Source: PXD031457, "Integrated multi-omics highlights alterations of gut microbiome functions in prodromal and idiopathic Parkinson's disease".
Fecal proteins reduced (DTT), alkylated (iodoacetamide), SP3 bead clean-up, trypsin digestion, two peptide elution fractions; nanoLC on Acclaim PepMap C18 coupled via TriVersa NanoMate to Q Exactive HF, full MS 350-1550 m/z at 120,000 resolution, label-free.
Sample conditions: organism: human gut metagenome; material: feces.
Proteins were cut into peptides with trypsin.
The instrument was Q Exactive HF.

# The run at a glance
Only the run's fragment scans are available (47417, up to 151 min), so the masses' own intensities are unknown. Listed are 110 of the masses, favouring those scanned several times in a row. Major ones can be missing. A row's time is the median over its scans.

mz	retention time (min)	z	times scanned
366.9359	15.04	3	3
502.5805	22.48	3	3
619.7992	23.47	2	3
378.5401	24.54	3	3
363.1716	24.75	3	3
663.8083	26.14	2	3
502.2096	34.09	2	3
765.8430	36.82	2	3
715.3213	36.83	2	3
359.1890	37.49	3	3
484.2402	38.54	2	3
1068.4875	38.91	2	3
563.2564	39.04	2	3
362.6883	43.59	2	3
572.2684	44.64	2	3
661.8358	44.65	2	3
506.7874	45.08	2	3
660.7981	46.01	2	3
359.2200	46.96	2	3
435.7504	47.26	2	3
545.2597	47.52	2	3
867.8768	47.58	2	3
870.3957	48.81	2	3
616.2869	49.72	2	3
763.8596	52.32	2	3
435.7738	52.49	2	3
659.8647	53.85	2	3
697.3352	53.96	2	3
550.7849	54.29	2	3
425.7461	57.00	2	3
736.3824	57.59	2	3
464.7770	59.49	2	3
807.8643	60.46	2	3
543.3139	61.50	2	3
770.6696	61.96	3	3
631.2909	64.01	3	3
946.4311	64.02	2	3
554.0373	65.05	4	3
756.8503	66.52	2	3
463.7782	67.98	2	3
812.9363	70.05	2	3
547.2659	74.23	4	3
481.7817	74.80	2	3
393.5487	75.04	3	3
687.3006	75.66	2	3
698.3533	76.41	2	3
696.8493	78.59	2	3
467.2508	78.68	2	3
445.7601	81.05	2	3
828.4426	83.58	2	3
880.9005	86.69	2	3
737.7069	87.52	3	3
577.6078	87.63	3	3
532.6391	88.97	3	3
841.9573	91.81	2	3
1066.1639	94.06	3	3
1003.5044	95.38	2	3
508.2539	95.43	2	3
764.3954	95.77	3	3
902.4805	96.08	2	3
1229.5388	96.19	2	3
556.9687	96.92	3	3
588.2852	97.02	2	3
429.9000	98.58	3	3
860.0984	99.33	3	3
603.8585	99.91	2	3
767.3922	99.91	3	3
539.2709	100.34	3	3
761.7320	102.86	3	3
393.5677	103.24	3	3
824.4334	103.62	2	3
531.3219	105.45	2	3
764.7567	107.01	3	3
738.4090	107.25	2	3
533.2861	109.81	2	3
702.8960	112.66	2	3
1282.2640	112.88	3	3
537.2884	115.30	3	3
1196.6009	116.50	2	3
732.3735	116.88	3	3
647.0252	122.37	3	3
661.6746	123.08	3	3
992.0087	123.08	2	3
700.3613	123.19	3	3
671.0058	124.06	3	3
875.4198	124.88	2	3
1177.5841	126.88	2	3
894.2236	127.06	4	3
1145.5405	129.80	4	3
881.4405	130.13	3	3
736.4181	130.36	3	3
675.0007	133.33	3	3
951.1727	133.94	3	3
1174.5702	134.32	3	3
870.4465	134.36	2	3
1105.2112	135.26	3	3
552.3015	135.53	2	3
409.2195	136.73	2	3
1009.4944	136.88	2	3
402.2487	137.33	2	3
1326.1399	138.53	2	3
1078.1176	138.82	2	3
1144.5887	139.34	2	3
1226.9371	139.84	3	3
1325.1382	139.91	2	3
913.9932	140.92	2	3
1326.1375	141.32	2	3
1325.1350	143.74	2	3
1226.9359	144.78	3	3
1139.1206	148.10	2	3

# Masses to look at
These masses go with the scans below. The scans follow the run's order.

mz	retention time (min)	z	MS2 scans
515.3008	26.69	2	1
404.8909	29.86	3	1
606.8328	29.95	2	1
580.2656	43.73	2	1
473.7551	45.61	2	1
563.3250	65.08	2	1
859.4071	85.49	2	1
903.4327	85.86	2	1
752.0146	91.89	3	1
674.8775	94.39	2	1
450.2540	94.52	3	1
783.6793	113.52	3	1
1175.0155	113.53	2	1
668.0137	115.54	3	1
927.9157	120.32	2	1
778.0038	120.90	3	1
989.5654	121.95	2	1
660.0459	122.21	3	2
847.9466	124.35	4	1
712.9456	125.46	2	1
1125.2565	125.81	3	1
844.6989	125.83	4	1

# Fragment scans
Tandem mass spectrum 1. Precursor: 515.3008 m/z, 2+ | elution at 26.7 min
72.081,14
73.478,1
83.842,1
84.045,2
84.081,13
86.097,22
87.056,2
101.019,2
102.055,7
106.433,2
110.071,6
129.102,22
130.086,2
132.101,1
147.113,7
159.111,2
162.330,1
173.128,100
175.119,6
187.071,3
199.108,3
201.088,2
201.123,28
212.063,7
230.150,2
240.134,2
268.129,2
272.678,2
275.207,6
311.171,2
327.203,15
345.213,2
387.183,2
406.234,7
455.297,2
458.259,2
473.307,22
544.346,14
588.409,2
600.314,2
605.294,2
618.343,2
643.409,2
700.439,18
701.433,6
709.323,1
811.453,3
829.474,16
Fragment assignments:
147.113,y1
275.207,y2
473.307,y4
544.346,y5
272.678,y5++
643.409,y6
700.439,y7
829.474,y8
201.123,b2
387.183,b4
129.102,y1-H2O
130.086,y1-NH3
455.297,y4-H2O
811.453,y8-H2O
406.234,y8-H2O++
173.128,a2
187.071,internal-EG
199.108,internal-PT
230.150,internal-TK
327.203,internal-PTK
72.081,imm. V
84.045,imm. E-H2O
84.081,imm. K-NH3
86.097,imm. L/I
102.055,imm. E
Assignment: SLEGVAPTKK
P(correct): 99%

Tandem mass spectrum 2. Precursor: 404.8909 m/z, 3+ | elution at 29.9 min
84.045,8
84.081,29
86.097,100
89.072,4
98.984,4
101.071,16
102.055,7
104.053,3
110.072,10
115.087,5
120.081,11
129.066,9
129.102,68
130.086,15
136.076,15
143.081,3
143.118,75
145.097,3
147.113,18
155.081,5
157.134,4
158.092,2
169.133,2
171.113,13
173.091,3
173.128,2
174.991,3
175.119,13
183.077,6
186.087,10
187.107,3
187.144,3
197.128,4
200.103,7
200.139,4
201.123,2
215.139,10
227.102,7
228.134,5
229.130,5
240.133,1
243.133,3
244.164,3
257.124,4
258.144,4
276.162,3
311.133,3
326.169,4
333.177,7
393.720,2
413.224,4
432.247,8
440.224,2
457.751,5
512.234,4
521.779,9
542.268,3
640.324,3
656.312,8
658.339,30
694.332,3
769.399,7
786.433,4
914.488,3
Fragment assignments:
147.113,y1
333.177,y3
432.247,y4
658.339,y6
786.433,y7
393.720,y7++
914.488,y9
457.751,y9++
521.779,y11++
171.113,b2
228.134,b3
129.102,y1-H2O
130.086,y1-NH3
258.144,y2-H2O
640.324,y6-H2O
769.399,y7-NH3
143.118,a2
200.139,a3
101.071,internal-GA-CO
129.066,internal-GA
186.087,internal-GAG
200.103,internal-AGA
227.102,internal-PE
257.124,internal-GAGA
326.169,internal-PEV
512.234,internal-PEVGE
84.045,imm. E-H2O
84.081,imm. K-NH3
86.097,imm. L/I
102.055,imm. E
Assignment: GLGAGAKPEVGEK
P(correct): 99%

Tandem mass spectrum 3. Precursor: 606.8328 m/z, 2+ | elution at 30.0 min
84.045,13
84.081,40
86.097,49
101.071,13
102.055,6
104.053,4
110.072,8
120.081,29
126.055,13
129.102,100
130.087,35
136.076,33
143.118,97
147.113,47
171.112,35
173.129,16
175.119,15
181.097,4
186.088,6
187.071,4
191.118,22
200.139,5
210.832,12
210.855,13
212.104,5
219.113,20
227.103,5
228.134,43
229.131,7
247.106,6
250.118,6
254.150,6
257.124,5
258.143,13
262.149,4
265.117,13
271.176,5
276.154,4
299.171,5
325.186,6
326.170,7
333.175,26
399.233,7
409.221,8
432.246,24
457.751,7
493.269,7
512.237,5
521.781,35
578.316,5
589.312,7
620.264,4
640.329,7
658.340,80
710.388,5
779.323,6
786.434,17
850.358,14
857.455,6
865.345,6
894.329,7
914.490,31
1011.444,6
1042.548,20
The same neutral mass as scan 2, at another charge and at about the same time. The peaks in common include that scan's y1, y3, y4, y6, y7, y9, y9++ and y11++.
Fragment assignments:
147.113,y1
276.154,y2
333.175,y3
432.246,y4
658.340,y6
786.434,y7
914.490,y9
457.751,y9++
493.269,y10++
1042.548,y11
521.781,y11++
578.316,y12++
171.112,b2
228.134,b3
299.171,b4
129.102,y1-H2O
130.087,y1-NH3
258.143,y2-H2O
640.329,y6-H2O
409.221,b6-H2O
143.118,a2
200.139,a3
271.176,a4
186.088,internal-GAG
187.071,internal-GE
227.103,internal-PE
257.124,internal-GAGA
326.170,internal-PEV
512.237,internal-PEVGE
84.045,imm. E-H2O
84.081,imm. K-NH3
86.097,imm. L/I
102.055,imm. E
Assignment: GLGAGAKPEVGEK
P(correct): 99%

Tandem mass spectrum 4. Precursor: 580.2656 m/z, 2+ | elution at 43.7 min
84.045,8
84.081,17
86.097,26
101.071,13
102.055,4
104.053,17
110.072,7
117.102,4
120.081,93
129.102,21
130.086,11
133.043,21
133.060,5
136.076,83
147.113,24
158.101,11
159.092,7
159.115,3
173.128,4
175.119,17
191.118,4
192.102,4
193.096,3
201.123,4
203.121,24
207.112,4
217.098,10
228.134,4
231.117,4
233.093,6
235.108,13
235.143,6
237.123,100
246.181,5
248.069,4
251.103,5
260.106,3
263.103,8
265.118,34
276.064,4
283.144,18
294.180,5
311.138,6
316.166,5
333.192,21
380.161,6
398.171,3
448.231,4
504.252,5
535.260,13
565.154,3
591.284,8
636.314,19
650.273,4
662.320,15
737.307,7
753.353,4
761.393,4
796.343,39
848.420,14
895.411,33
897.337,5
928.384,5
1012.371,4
Fragment assignments:
175.119,y1
448.231,y3
535.260,y4
636.314,y5
796.343,y6
895.411,y7
265.118,b2
237.123,a2
248.069,internal-SC[Carbamidomethyl]
260.106,internal-VC[Carbamidomethyl]
86.097,imm. L/I
133.043,imm. C(cam)
136.076,imm. Y
Assignment: TYVC[Carbamidomethyl]TSC[Carbamidomethyl]LR
P(correct): 99%

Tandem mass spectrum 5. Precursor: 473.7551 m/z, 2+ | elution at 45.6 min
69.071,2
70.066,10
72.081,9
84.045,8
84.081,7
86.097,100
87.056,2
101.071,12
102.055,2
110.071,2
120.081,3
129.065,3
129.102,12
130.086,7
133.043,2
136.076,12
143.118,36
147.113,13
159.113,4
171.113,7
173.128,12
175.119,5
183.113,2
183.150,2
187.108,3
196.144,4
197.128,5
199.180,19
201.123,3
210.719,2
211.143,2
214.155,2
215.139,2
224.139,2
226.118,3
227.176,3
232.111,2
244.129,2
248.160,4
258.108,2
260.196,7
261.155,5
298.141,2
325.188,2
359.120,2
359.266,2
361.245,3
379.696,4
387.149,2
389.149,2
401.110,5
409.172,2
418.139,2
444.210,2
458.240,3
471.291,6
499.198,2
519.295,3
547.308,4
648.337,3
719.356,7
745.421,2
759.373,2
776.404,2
Fragment assignments:
147.113,y1
260.196,y2
359.266,y3
519.295,y4
648.337,y5
776.404,y6
171.113,b2
129.102,y1-H2O
130.086,y1-NH3
759.373,y6-NH3
379.696,y6-H2O++
143.118,a2
258.108,internal-QE
389.149,internal-EC[Carbamidomethyl]V
418.139,internal-QEC[Carbamidomethyl]
72.081,imm. V
84.045,imm. E-H2O
84.081,imm. K-NH3
86.097,imm. L/I
101.071,imm. Q
102.055,imm. E
133.043,imm. C(cam)
Assignment: GLQEC[Carbamidomethyl]VLK
P(correct): 99%

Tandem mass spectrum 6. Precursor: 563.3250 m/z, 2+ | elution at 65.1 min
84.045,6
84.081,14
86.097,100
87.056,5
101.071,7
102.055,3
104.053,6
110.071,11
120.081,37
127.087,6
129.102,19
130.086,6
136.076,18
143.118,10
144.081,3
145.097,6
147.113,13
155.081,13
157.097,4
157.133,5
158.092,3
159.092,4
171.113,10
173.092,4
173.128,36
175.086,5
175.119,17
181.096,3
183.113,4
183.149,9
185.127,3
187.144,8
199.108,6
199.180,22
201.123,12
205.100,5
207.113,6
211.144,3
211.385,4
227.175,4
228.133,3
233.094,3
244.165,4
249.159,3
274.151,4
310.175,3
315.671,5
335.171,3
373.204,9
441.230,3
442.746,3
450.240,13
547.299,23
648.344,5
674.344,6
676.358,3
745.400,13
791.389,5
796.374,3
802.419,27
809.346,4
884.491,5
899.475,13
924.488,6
Fragment assignments:
175.119,y1
450.240,y3
547.299,y4
648.344,y5
745.400,y6
373.204,y6++
802.419,y7
899.475,y8
227.175,b2
158.092,y1-NH3
315.671,y5-H2O++
441.230,y8-H2O++
199.180,a2
127.087,internal-PG-CO
155.081,internal-PG
171.113,internal-PT-CO
181.096,internal-PT-H2O
183.149,internal-IP-CO
199.108,internal-PT
211.144,internal-IP
84.045,imm. Q-NH3
86.097,imm. L/I
101.071,imm. Q
120.081,imm. F
Assignment: LIPGPTPQFR
P(correct): 99%

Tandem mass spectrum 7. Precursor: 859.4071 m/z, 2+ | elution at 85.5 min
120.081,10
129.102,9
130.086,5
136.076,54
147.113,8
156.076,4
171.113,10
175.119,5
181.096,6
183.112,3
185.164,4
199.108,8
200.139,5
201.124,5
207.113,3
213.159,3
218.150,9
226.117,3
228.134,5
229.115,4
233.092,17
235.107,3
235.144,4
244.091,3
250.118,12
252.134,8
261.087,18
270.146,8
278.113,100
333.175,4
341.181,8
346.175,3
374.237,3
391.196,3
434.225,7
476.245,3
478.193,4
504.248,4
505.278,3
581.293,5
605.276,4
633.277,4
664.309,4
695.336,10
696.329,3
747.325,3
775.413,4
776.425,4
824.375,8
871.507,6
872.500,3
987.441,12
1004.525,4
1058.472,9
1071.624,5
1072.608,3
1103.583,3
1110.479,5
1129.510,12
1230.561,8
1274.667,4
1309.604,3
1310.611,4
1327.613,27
Fragment assignments:
147.113,y1
218.150,y2
333.175,y3
434.225,y4
581.293,y5
695.336,y6
824.375,y7
987.441,y8
1058.472,y9
1129.510,y10
1230.561,y11
1327.613,y12
664.309,y12++
278.113,b2
391.196,b3
129.102,y1-H2O
130.086,y1-NH3
200.139,y2-H2O
201.124,y2-NH3
1309.604,y12-H2O
261.087,b2-NH3
250.118,a2
171.113,internal-PT-CO
181.096,internal-PT-H2O
199.108,internal-PT
207.113,internal-AY-CO
228.134,internal-NI
235.107,internal-AY
244.091,internal-EN
252.134,internal-PTA-H2O
270.146,internal-PTA
341.181,internal-PTAA
478.193,internal-AYEN
504.248,internal-PTAAY
120.081,imm. F
136.076,imm. Y
1310.611,y12-H2O iso1
Assignment: YNIPTAAYENFTDAK
P(correct): 99%

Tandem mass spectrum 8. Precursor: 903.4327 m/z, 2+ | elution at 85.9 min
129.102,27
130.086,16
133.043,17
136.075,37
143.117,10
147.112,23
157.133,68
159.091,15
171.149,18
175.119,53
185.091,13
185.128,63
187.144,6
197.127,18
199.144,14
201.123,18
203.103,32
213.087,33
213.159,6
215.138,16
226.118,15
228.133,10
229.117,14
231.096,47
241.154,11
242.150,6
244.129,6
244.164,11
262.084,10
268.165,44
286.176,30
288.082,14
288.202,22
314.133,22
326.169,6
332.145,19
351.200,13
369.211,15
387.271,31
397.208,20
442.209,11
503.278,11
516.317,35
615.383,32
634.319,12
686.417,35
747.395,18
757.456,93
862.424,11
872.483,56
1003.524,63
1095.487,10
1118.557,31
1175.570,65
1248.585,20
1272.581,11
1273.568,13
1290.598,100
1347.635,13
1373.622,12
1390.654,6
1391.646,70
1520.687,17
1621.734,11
Fragment assignments:
175.119,y1
288.202,y2
387.271,y3
516.317,y4
615.383,y5
686.417,y6
757.456,y7
872.483,y8
1003.524,y9
1118.557,y10
1175.570,y11
1290.598,y12
1391.646,y13
1520.687,y14
1621.734,y15
185.128,b2
286.176,b3
1272.581,y12-H2O
1273.568,y12-NH3
268.165,b3-H2O
397.208,b4-H2O
157.133,a2
187.144,internal-LT-CO
197.127,internal-LT-H2O
201.123,internal-VE-CO
203.103,internal-TE-CO
213.087,internal-TE-H2O
213.159,internal-VL
215.138,internal-LT
229.117,internal-VE
231.096,internal-TE
242.150,internal-AAV
288.082,internal-N[Deamidated]GD
314.133,internal-TET-H2O
332.145,internal-TET
Assignment: ALTETN[Deamidated]GDMDAAVEVLR
P(correct): 99%

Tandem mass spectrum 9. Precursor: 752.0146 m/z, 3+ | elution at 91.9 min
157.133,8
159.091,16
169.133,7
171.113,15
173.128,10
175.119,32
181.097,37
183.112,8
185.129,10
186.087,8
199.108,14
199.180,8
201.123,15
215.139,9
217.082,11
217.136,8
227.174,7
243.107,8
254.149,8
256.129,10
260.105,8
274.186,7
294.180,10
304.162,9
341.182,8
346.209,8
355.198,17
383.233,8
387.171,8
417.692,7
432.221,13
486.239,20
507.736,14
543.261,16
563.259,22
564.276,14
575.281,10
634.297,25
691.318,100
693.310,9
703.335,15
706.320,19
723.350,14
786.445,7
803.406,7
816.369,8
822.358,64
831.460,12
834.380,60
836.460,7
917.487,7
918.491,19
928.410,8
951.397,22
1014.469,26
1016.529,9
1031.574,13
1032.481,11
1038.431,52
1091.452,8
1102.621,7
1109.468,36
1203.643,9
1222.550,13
Fragment assignments:
175.119,y1
304.162,y2
432.221,y3
563.259,y4
634.297,y5
691.318,y6
822.358,y7
951.397,y8
1038.431,y9
1109.468,y10
1222.550,y11
387.171,b4
486.239,b5
543.261,b6
706.320,b7
834.380,b8
1032.481,b10
1091.452,y10-H2O
816.369,b8-H2O
1014.469,b10-H2O
157.133,internal-LA-CO
171.113,internal-AV
181.097,internal-PT-H2O
185.129,internal-LA
199.108,internal-PT
215.139,internal-TL
217.082,internal-SE
256.129,internal-PSA
260.105,internal-MQ
355.198,internal-PSAV
575.281,internal-PSAVGY
Assignment: MPSAVGYQPTLASEMGAMQER
P(correct): 99%

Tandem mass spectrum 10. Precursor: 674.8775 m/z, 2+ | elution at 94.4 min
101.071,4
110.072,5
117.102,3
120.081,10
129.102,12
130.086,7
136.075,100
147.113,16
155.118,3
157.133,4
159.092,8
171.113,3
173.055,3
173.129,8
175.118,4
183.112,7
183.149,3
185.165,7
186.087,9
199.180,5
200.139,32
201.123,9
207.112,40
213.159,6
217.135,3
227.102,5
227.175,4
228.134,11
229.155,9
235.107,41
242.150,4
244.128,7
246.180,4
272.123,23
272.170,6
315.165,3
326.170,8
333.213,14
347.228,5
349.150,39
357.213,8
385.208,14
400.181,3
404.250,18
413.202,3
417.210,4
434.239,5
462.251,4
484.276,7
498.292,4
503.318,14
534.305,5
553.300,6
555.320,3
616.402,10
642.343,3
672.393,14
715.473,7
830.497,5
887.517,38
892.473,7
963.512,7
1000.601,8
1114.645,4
Fragment assignments:
147.113,y1
246.180,y2
333.213,y3
404.250,y4
503.318,y5
616.402,y6
715.473,y7
830.497,y8
887.517,y9
1000.601,y10
1114.645,y11
235.107,b2
349.150,b3
129.102,y1-H2O
130.086,y1-NH3
229.155,y2-NH3
207.112,a2
171.113,internal-IG
173.055,internal-GD
185.165,internal-VI-CO
186.087,internal-AN
200.139,internal-NI-CO
213.159,internal-VI
228.134,internal-NI
272.123,internal-GDV
357.213,internal-VASV
385.208,internal-IGDV
400.181,internal-NIGD
136.075,imm. Y
Assignment: YANIGDVIVASVK
P(correct): 99%

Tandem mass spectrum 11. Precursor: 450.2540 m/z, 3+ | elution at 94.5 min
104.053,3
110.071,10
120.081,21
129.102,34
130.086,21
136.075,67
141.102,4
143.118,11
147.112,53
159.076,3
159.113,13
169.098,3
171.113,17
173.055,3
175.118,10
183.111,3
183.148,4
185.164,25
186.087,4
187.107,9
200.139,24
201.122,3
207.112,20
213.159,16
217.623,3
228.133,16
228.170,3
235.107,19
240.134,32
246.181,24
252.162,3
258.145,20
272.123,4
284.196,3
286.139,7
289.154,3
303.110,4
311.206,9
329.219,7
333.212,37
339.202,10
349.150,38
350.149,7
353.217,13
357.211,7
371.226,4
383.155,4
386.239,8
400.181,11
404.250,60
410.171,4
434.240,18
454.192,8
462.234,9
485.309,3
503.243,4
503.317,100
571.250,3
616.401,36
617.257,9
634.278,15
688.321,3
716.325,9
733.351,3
The same neutral mass as scan 10, in a different charge state and at about the same time. Recurring here: scan 10's b2, b3, y1, y2, y3, y4, y5 and y6.
Fragment assignments:
147.112,y1
246.181,y2
333.212,y3
404.250,y4
503.317,y5
252.162,y5++
616.401,y6
235.107,b2
349.150,b3
462.234,b4
634.278,b6
733.351,b7
129.102,y1-H2O
130.086,y1-NH3
228.170,y2-H2O
386.239,y4-H2O
485.309,y5-H2O
617.257,b6-NH3
716.325,b7-NH3
207.112,a2
434.240,a4
143.118,internal-IG-CO
159.076,internal-AS
159.113,internal-SV-CO
169.098,internal-SV-H2O
171.113,internal-IG
173.055,internal-GD
185.164,internal-VI-CO
186.087,internal-AN
187.107,internal-SV
200.139,internal-NI-CO
213.159,internal-VI
228.133,internal-NI
240.134,internal-VAS-H2O
258.145,internal-VAS
272.123,internal-GDV
284.196,internal-IVA
286.139,internal-IGD
357.211,internal-VASV
371.226,internal-IVAS
400.181,internal-NIGD
136.075,imm. Y
Assignment: YANIGDVIVASVK
P(correct): 99%

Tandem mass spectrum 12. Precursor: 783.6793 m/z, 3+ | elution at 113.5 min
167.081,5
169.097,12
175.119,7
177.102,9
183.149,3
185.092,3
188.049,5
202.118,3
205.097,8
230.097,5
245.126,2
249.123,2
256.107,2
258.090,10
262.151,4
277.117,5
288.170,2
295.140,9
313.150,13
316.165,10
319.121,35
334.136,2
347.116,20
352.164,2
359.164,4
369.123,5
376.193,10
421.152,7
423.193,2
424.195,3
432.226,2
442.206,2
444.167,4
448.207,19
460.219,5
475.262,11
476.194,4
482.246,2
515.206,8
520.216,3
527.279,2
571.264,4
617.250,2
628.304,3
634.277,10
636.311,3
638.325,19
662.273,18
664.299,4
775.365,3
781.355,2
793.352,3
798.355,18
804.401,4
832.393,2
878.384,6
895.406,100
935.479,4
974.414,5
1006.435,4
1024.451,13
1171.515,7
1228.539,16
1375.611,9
Fragment assignments:
175.119,y1
262.151,y2
376.193,y3
475.262,y4
638.325,y5
798.355,y6
895.406,y7
448.207,y7++
1024.451,y8
1171.515,y9
1228.539,y10
1375.611,y11
347.116,b2
444.167,b3
515.206,b4
662.273,b5
974.414,b8
245.126,y2-NH3
359.164,y3-NH3
878.384,y7-NH3
1006.435,y8-H2O
319.121,a2
634.277,a5
167.081,internal-PS-H2O
169.097,internal-PA
177.102,internal-FG-CO
185.092,internal-PS
205.097,internal-FG
230.097,internal-PC[Carbamidomethyl]-CO
249.123,internal-FE-CO
258.090,internal-PC[Carbamidomethyl]
277.117,internal-FE
295.140,internal-PSQ-H2O
313.150,internal-PSQ
316.165,internal-PAF
352.164,internal-FGF
421.152,internal-PC[Carbamidomethyl]Y
460.219,internal-FPSQ
628.304,internal-PAFPSQ
Assignment: C[Carbamidomethyl]WPAFPSQFGFEPC[Carbamidomethyl]YVNSR
P(correct): 99%

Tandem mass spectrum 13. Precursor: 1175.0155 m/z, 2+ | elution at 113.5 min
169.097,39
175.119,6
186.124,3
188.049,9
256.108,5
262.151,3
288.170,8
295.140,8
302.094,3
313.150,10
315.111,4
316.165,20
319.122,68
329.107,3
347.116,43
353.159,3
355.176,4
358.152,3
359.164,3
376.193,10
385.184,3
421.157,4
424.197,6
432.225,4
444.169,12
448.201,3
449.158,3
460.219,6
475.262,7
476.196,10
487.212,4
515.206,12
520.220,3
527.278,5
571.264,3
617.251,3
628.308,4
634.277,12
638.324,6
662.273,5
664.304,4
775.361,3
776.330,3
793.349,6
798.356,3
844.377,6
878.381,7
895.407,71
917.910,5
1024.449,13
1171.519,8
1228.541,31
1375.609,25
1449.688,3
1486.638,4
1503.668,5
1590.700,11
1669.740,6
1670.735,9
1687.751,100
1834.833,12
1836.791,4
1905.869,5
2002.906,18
Same neutral mass as scan 12, at another charge and at about the same time. The peaks in common include that scan's y4, y5, y6, y7, y8, y9, y10 and y11.
Fragment assignments:
175.119,y1
262.151,y2
376.193,y3
475.262,y4
638.324,y5
798.356,y6
895.407,y7
1024.449,y8
1171.519,y9
1228.541,y10
1375.609,y11
1503.668,y12
1590.700,y13
1687.751,y14
844.377,y14++
1834.833,y15
917.910,y15++
1905.869,y16
2002.906,y17
347.116,b2
444.169,b3
515.206,b4
662.273,b5
359.164,y3-NH3
878.381,y7-NH3
1486.638,y12-NH3
1669.740,y14-H2O
1670.735,y14-NH3
329.107,b2-H2O
319.122,a2
487.212,a4
634.277,a5
169.097,internal-PA
295.140,internal-PSQ-H2O
313.150,internal-PSQ
316.165,internal-PAF
355.176,internal-WPA
460.219,internal-FPSQ
520.220,internal-PC[Carbamidomethyl]YV
628.308,internal-PAFPSQ
664.304,internal-PSQFGF
Assignment: C[Carbamidomethyl]WPAFPSQFGFEPC[Carbamidomethyl]YVNSR
P(correct): 99%

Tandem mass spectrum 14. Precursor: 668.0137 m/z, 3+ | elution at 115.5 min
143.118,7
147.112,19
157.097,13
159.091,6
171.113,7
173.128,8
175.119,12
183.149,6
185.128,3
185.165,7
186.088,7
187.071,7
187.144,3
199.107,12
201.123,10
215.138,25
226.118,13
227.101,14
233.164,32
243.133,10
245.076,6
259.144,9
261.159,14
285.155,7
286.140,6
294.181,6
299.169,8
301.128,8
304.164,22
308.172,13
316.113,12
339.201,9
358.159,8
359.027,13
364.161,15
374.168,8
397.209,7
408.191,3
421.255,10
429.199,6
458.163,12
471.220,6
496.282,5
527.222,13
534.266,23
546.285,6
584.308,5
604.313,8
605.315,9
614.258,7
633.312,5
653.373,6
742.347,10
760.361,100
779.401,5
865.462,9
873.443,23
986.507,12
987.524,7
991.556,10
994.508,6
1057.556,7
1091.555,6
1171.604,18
Fragment assignments:
147.112,y1
397.209,y3
199.107,y3++
534.266,y4
760.361,y6
873.443,y7
1057.556,y9
1171.604,y10
157.097,b2
304.164,b3
546.285,b5
742.347,y6-H2O
285.155,internal-AVN
286.140,internal-DAV
299.169,internal-NAL
316.113,internal-EDA
358.159,internal-LED
364.161,internal-PEH
429.199,internal-LEDA
527.222,internal-PEHY
614.258,internal-PEHYS
Assignment: GVFLEDAVNALIPEHYSK
P(correct): 99%

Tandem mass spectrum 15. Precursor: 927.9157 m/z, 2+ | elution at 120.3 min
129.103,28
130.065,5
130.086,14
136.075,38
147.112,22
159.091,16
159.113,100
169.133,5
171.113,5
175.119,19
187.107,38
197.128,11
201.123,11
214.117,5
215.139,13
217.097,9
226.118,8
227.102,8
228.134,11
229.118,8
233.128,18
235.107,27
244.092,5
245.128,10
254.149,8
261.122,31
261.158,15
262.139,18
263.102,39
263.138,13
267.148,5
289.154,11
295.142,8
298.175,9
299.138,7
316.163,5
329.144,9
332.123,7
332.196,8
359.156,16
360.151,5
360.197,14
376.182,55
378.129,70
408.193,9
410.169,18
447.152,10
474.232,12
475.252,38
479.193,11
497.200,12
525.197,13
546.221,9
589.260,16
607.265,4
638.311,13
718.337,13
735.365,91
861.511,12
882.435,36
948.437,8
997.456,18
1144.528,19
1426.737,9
Fragment assignments:
147.112,y1
262.139,y2
376.182,y3
475.252,y4
638.311,y5
735.365,y6
882.435,y7
997.456,y8
1144.528,y9
187.107,b2
129.103,y1-H2O
130.086,y1-NH3
359.156,y3-NH3
718.337,y6-NH3
316.163,b3-H2O
546.221,b5-H2O
159.113,a2
214.117,internal-VN
233.128,internal-PY-CO
235.107,internal-FD-CO
245.128,internal-FP
261.122,internal-PY
263.102,internal-FD
263.138,internal-YV
267.148,internal-FF-CO
295.142,internal-FF
329.144,internal-VND
378.129,internal-FDD
408.193,internal-FPY
410.169,internal-DFF
474.232,internal-PYVN
525.197,internal-FDDF
589.260,internal-PYVND
136.075,imm. Y
Assignment: SVFDDFFDFPYVNDK
P(correct): 99%

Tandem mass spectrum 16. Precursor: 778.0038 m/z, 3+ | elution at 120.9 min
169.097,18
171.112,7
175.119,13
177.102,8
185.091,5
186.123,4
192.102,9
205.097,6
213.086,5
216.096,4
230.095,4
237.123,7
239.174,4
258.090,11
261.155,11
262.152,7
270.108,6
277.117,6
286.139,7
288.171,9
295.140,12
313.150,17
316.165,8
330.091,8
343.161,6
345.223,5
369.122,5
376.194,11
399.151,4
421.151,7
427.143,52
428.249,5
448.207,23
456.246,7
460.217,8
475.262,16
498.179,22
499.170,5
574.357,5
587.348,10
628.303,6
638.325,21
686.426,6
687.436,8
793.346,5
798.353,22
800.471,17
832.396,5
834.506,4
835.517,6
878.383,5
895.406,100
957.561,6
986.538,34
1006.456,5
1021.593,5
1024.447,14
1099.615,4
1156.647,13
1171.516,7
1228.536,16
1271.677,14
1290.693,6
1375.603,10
Relative to scan 12, the neutral mass is about 17.03 Da lighter. Shared peaks include scan 12's y5, y6, y7, y7++, y8, y9, y10 and y11. Moved by the same mass: that scan's b2 to 330.091, b3 to 427.143, b4 to 498.179.
Fragment assignments:
175.119,y1
262.152,y2
376.194,y3
475.262,y4
638.325,y5
798.353,y6
895.406,y7
448.207,y7++
1024.447,y8
1171.516,y9
1228.536,y10
1375.603,y11
330.091,b2
427.143,b3
498.179,b4
878.383,y7-NH3
399.151,a3
169.097,internal-PA
177.102,internal-FG-CO
185.091,internal-PS
205.097,internal-FG
216.096,internal-SQ
230.095,internal-PC[Carbamidomethyl]-CO
258.090,internal-PC[Carbamidomethyl]
277.117,internal-FE
295.140,internal-PSQ-H2O
313.150,internal-PSQ
316.165,internal-PAF
421.151,internal-PC[Carbamidomethyl]Y
460.217,internal-FPSQ
628.303,internal-PAFPSQ
Assignment: C[Pyro-carbamidomethyl]WPAFPSQFGFEPC[Carbamidomethyl]YVNSR
P(correct): 75%
Also possible: something else 25%

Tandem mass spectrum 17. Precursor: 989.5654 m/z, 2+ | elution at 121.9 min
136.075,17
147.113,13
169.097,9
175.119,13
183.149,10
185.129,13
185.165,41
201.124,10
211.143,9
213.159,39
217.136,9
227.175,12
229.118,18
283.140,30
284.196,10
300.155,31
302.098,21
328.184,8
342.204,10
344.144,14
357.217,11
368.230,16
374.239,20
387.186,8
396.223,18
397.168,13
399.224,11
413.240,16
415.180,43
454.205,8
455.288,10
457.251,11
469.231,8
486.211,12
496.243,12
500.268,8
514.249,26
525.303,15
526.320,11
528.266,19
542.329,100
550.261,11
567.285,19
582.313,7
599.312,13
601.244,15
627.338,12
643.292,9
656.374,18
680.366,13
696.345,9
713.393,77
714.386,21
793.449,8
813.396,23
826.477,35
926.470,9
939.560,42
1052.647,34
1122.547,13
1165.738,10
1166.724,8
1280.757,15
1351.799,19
Fragment assignments:
147.113,y1
374.239,y3
542.329,y5
656.374,y6
713.393,y7
826.477,y8
939.560,y9
1052.647,y10
1165.738,y11
1280.757,y12
1351.799,y13
213.159,b2
284.196,b3
399.224,b4
514.249,b5
627.338,b6
813.396,b8
926.470,b9
357.217,y3-NH3
525.303,y5-NH3
496.243,b5-H2O
680.366,b7-H2O
185.165,a2
169.097,internal-PA
185.129,internal-LA
201.124,internal-DL-CO
227.175,internal-II
229.118,internal-DL
283.140,internal-NPA
300.155,internal-LAD
302.098,internal-ADD
342.204,internal-DII
344.144,internal-DDL
396.223,internal-PANI
413.240,internal-LADI
415.180,internal-LADD
455.288,internal-DIIL
Assignment: VLADDLADIILIGNPANIK
P(correct): 50%
Also possible: VLADDIADIILIGNPANIK 50%
These differ only by I and L, which have the same mass.

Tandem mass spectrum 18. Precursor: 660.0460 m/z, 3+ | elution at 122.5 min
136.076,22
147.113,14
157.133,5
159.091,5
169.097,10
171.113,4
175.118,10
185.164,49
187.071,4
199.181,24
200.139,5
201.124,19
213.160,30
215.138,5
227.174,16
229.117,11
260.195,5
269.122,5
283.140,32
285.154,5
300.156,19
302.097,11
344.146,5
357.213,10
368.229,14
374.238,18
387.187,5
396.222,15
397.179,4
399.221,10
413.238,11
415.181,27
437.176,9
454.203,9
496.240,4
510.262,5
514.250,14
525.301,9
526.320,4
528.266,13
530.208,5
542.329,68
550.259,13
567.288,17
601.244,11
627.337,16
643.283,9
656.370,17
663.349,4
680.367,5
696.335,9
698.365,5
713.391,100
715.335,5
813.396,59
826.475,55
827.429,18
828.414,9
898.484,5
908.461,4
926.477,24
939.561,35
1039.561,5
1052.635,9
Fragment assignments:
147.113,y1
260.195,y2
374.238,y3
542.329,y5
656.370,y6
713.391,y7
826.475,y8
939.561,y9
1052.635,y10
213.160,b2
399.221,b4
514.250,b5
627.337,b6
698.365,b7
813.396,b8
926.477,b9
1039.561,b10
357.213,y3-NH3
525.301,y5-NH3
496.240,b5-H2O
680.367,b7-H2O
908.461,b9-H2O
185.164,a2
898.484,a9
169.097,internal-PA
171.113,internal-IG
187.071,internal-AD
199.181,internal-II-CO
201.124,internal-DL-CO
227.174,internal-II
229.117,internal-DL
269.122,internal-GNP
283.140,internal-NPA
285.154,internal-IGN
300.156,internal-LAD
302.097,internal-ADD
344.146,internal-DDL
396.222,internal-PANI
397.179,internal-NPAN
413.238,internal-LADI
415.181,internal-LADD
Assignment: VLADDLADIILIGNPANIK
P(correct): 50%
Also possible: VLADDIADIILIGNPANIK 50%
These differ only by I and L, which have the same mass.

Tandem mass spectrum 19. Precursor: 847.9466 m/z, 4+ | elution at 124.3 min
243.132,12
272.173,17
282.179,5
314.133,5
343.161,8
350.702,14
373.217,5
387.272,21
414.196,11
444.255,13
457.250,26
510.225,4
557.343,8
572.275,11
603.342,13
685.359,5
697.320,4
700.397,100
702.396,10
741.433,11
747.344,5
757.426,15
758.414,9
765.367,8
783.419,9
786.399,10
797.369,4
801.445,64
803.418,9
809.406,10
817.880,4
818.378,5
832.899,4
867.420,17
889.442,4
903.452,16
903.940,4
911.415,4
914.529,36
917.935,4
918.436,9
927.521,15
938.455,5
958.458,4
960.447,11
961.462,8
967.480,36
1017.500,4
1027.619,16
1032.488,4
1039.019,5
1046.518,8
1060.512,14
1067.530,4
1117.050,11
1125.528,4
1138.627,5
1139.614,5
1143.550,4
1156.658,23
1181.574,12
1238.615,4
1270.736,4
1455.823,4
Fragment assignments:
387.272,y3
603.342,y5
700.397,y6
350.702,y6++
801.445,y7
914.529,y8
1027.619,y9
1156.658,y10
1455.823,y12
809.406,b8
765.367,b14++
903.452,b16++
967.480,b17++
1060.512,b18++
1117.050,b19++
1181.574,b20++
1138.627,y10-H2O
1139.614,y10-NH3
282.179,b3-H2O
958.458,b17-H2O++
243.132,internal-IE
314.133,internal-PTD
Assignment: VTVGSVEHPM[Oxidation]LPEHYIQWIELLTPTDVLR
P(correct): 90%

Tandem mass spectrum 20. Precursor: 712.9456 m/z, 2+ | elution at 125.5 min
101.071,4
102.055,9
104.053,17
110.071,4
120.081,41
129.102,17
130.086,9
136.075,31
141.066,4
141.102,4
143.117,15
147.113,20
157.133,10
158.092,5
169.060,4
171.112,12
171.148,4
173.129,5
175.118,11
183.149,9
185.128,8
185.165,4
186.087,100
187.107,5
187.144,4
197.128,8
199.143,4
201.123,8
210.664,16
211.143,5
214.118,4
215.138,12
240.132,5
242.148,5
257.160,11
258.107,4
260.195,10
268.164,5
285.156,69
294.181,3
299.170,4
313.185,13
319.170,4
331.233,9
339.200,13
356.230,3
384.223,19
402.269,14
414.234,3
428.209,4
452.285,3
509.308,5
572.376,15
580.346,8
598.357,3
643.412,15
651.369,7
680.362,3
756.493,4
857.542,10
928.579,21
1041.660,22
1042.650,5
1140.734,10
Fragment assignments:
147.113,y1
260.195,y2
331.233,y3
402.269,y4
572.376,y6
643.412,y7
756.493,y8
857.542,y9
928.579,y10
1041.660,y11
1140.734,y12
186.087,b2
285.156,b3
384.223,b4
129.102,y1-H2O
130.086,y1-NH3
169.060,b2-NH3
158.092,a2
257.160,a3
356.230,a4
143.117,internal-GL-CO
157.133,internal-LA-CO
171.112,internal-GL
171.148,internal-VV-CO
185.128,internal-LA
187.144,internal-TL-CO
197.128,internal-TL-H2O
199.143,internal-VV
214.118,internal-NV
215.138,internal-TL
242.148,internal-LAG
313.185,internal-NVV
Assignment: ANVVLATLAGLAALK
P(correct): 99%

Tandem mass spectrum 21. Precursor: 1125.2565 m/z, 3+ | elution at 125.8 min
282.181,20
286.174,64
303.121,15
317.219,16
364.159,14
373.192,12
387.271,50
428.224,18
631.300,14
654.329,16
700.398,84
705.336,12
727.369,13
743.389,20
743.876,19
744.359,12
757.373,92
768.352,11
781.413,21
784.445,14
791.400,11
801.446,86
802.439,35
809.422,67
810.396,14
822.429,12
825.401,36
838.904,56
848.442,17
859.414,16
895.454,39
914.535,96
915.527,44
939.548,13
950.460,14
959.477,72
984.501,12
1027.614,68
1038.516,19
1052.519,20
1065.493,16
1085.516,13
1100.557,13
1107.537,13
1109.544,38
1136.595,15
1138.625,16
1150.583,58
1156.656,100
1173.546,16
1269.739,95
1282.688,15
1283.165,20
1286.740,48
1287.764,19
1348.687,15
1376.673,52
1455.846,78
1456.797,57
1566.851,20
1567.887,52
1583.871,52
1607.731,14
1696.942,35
Fragment assignments:
387.271,y3
700.398,y6
801.446,y7
914.535,y8
1027.614,y9
1156.656,y10
1269.739,y11
1455.846,y12
1583.871,y13
1696.942,y14
1282.688,y21++
809.422,b8
1150.583,b11
1376.673,b13
757.373,b14++
838.904,b15++
895.454,b16++
959.477,b17++
1052.519,b18++
1138.625,y10-H2O
1566.851,y13-NH3
282.181,b3-H2O
791.400,b8-H2O
950.460,b17-H2O++
1100.557,b19-NH3++
1348.687,a13
364.159,internal-EHP
705.336,internal-PMLPEH
Assignment: VTVGSVEHPMLPEHYIQWIELLTPTDVLR with an M+1 precursor
P(correct): 99%

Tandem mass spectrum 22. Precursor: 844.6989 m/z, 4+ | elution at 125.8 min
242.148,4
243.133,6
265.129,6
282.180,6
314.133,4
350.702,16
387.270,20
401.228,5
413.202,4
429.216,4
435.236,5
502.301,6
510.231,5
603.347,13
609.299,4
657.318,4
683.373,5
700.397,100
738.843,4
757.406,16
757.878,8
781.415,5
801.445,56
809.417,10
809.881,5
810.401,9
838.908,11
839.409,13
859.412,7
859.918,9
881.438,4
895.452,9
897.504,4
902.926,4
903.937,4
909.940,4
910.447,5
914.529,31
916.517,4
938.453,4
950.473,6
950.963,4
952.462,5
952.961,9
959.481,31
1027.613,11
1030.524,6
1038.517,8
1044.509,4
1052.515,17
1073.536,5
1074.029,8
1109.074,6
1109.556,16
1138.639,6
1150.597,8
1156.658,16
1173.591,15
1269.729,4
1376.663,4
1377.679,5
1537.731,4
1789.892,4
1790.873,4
Fragment assignments:
387.270,y3
502.301,y4
603.347,y5
700.397,y6
350.702,y6++
801.445,y7
401.228,y7++
914.529,y8
1027.613,y9
1156.658,y10
1269.729,y11
809.417,b8
1150.597,b11
838.908,b15++
1789.892,b16
895.452,b16++
959.481,b17++
1052.515,b18++
1109.074,b19++
1173.591,b20++
683.373,y6-NH3
897.504,y8-NH3
1138.639,y10-H2O
282.180,b3-H2O
950.473,b17-H2O++
950.963,b17-NH3++
781.415,a8
242.148,internal-IQ
243.133,internal-IE
314.133,internal-PTD
413.202,internal-PTDV
429.216,internal-WIE
839.409,b15++ iso1
Assignment: VTVGSVEHPMLPEHYIQWIELLTPTDVLR with an M+3 precursor
P(correct): 99%

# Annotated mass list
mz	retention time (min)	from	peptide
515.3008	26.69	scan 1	SLEGVAPTKK
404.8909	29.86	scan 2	GLGAGAKPEVGEK
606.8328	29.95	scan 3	GLGAGAKPEVGEK
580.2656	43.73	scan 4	TYVC[Carbamidomethyl]TSC[Carbamidomethyl]LR
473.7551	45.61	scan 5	GLQEC[Carbamidomethyl]VLK
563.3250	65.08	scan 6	LIPGPTPQFR
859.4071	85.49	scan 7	YNIPTAAYENFTDAK
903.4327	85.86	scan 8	ALTETN[Deamidated]GDMDAAVEVLR
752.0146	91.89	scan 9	MPSAVGYQPTLASEMGAMQER
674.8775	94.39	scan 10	YANIGDVIVASVK
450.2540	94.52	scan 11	YANIGDVIVASVK
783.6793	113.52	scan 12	C[Carbamidomethyl]WPAFPSQFGFEPC[Carbamidomethyl]YVNSR
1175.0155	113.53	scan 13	C[Carbamidomethyl]WPAFPSQFGFEPC[Carbamidomethyl]YVNSR
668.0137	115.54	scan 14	GVFLEDAVNALIPEHYSK
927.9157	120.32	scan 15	SVFDDFFDFPYVNDK
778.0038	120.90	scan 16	C[Pyro-carbamidomethyl]WPAFPSQFGFEPC[Carbamidomethyl]YVNSR (uncertain)
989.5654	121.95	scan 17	VLADDLADIILIGNPANIK (I or L uncertain)
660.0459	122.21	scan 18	VLADDLADIILIGNPANIK (I or L uncertain)
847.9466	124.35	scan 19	VTVGSVEHPM[Oxidation]LPEHYIQWIELLTPTDVLR
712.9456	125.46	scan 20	ANVVLATLAGLAALK
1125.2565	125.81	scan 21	VTVGSVEHPMLPEHYIQWIELLTPTDVLR with an M+1 precursor
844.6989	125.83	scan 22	VTVGSVEHPMLPEHYIQWIELLTPTDVLR with an M+3 precursor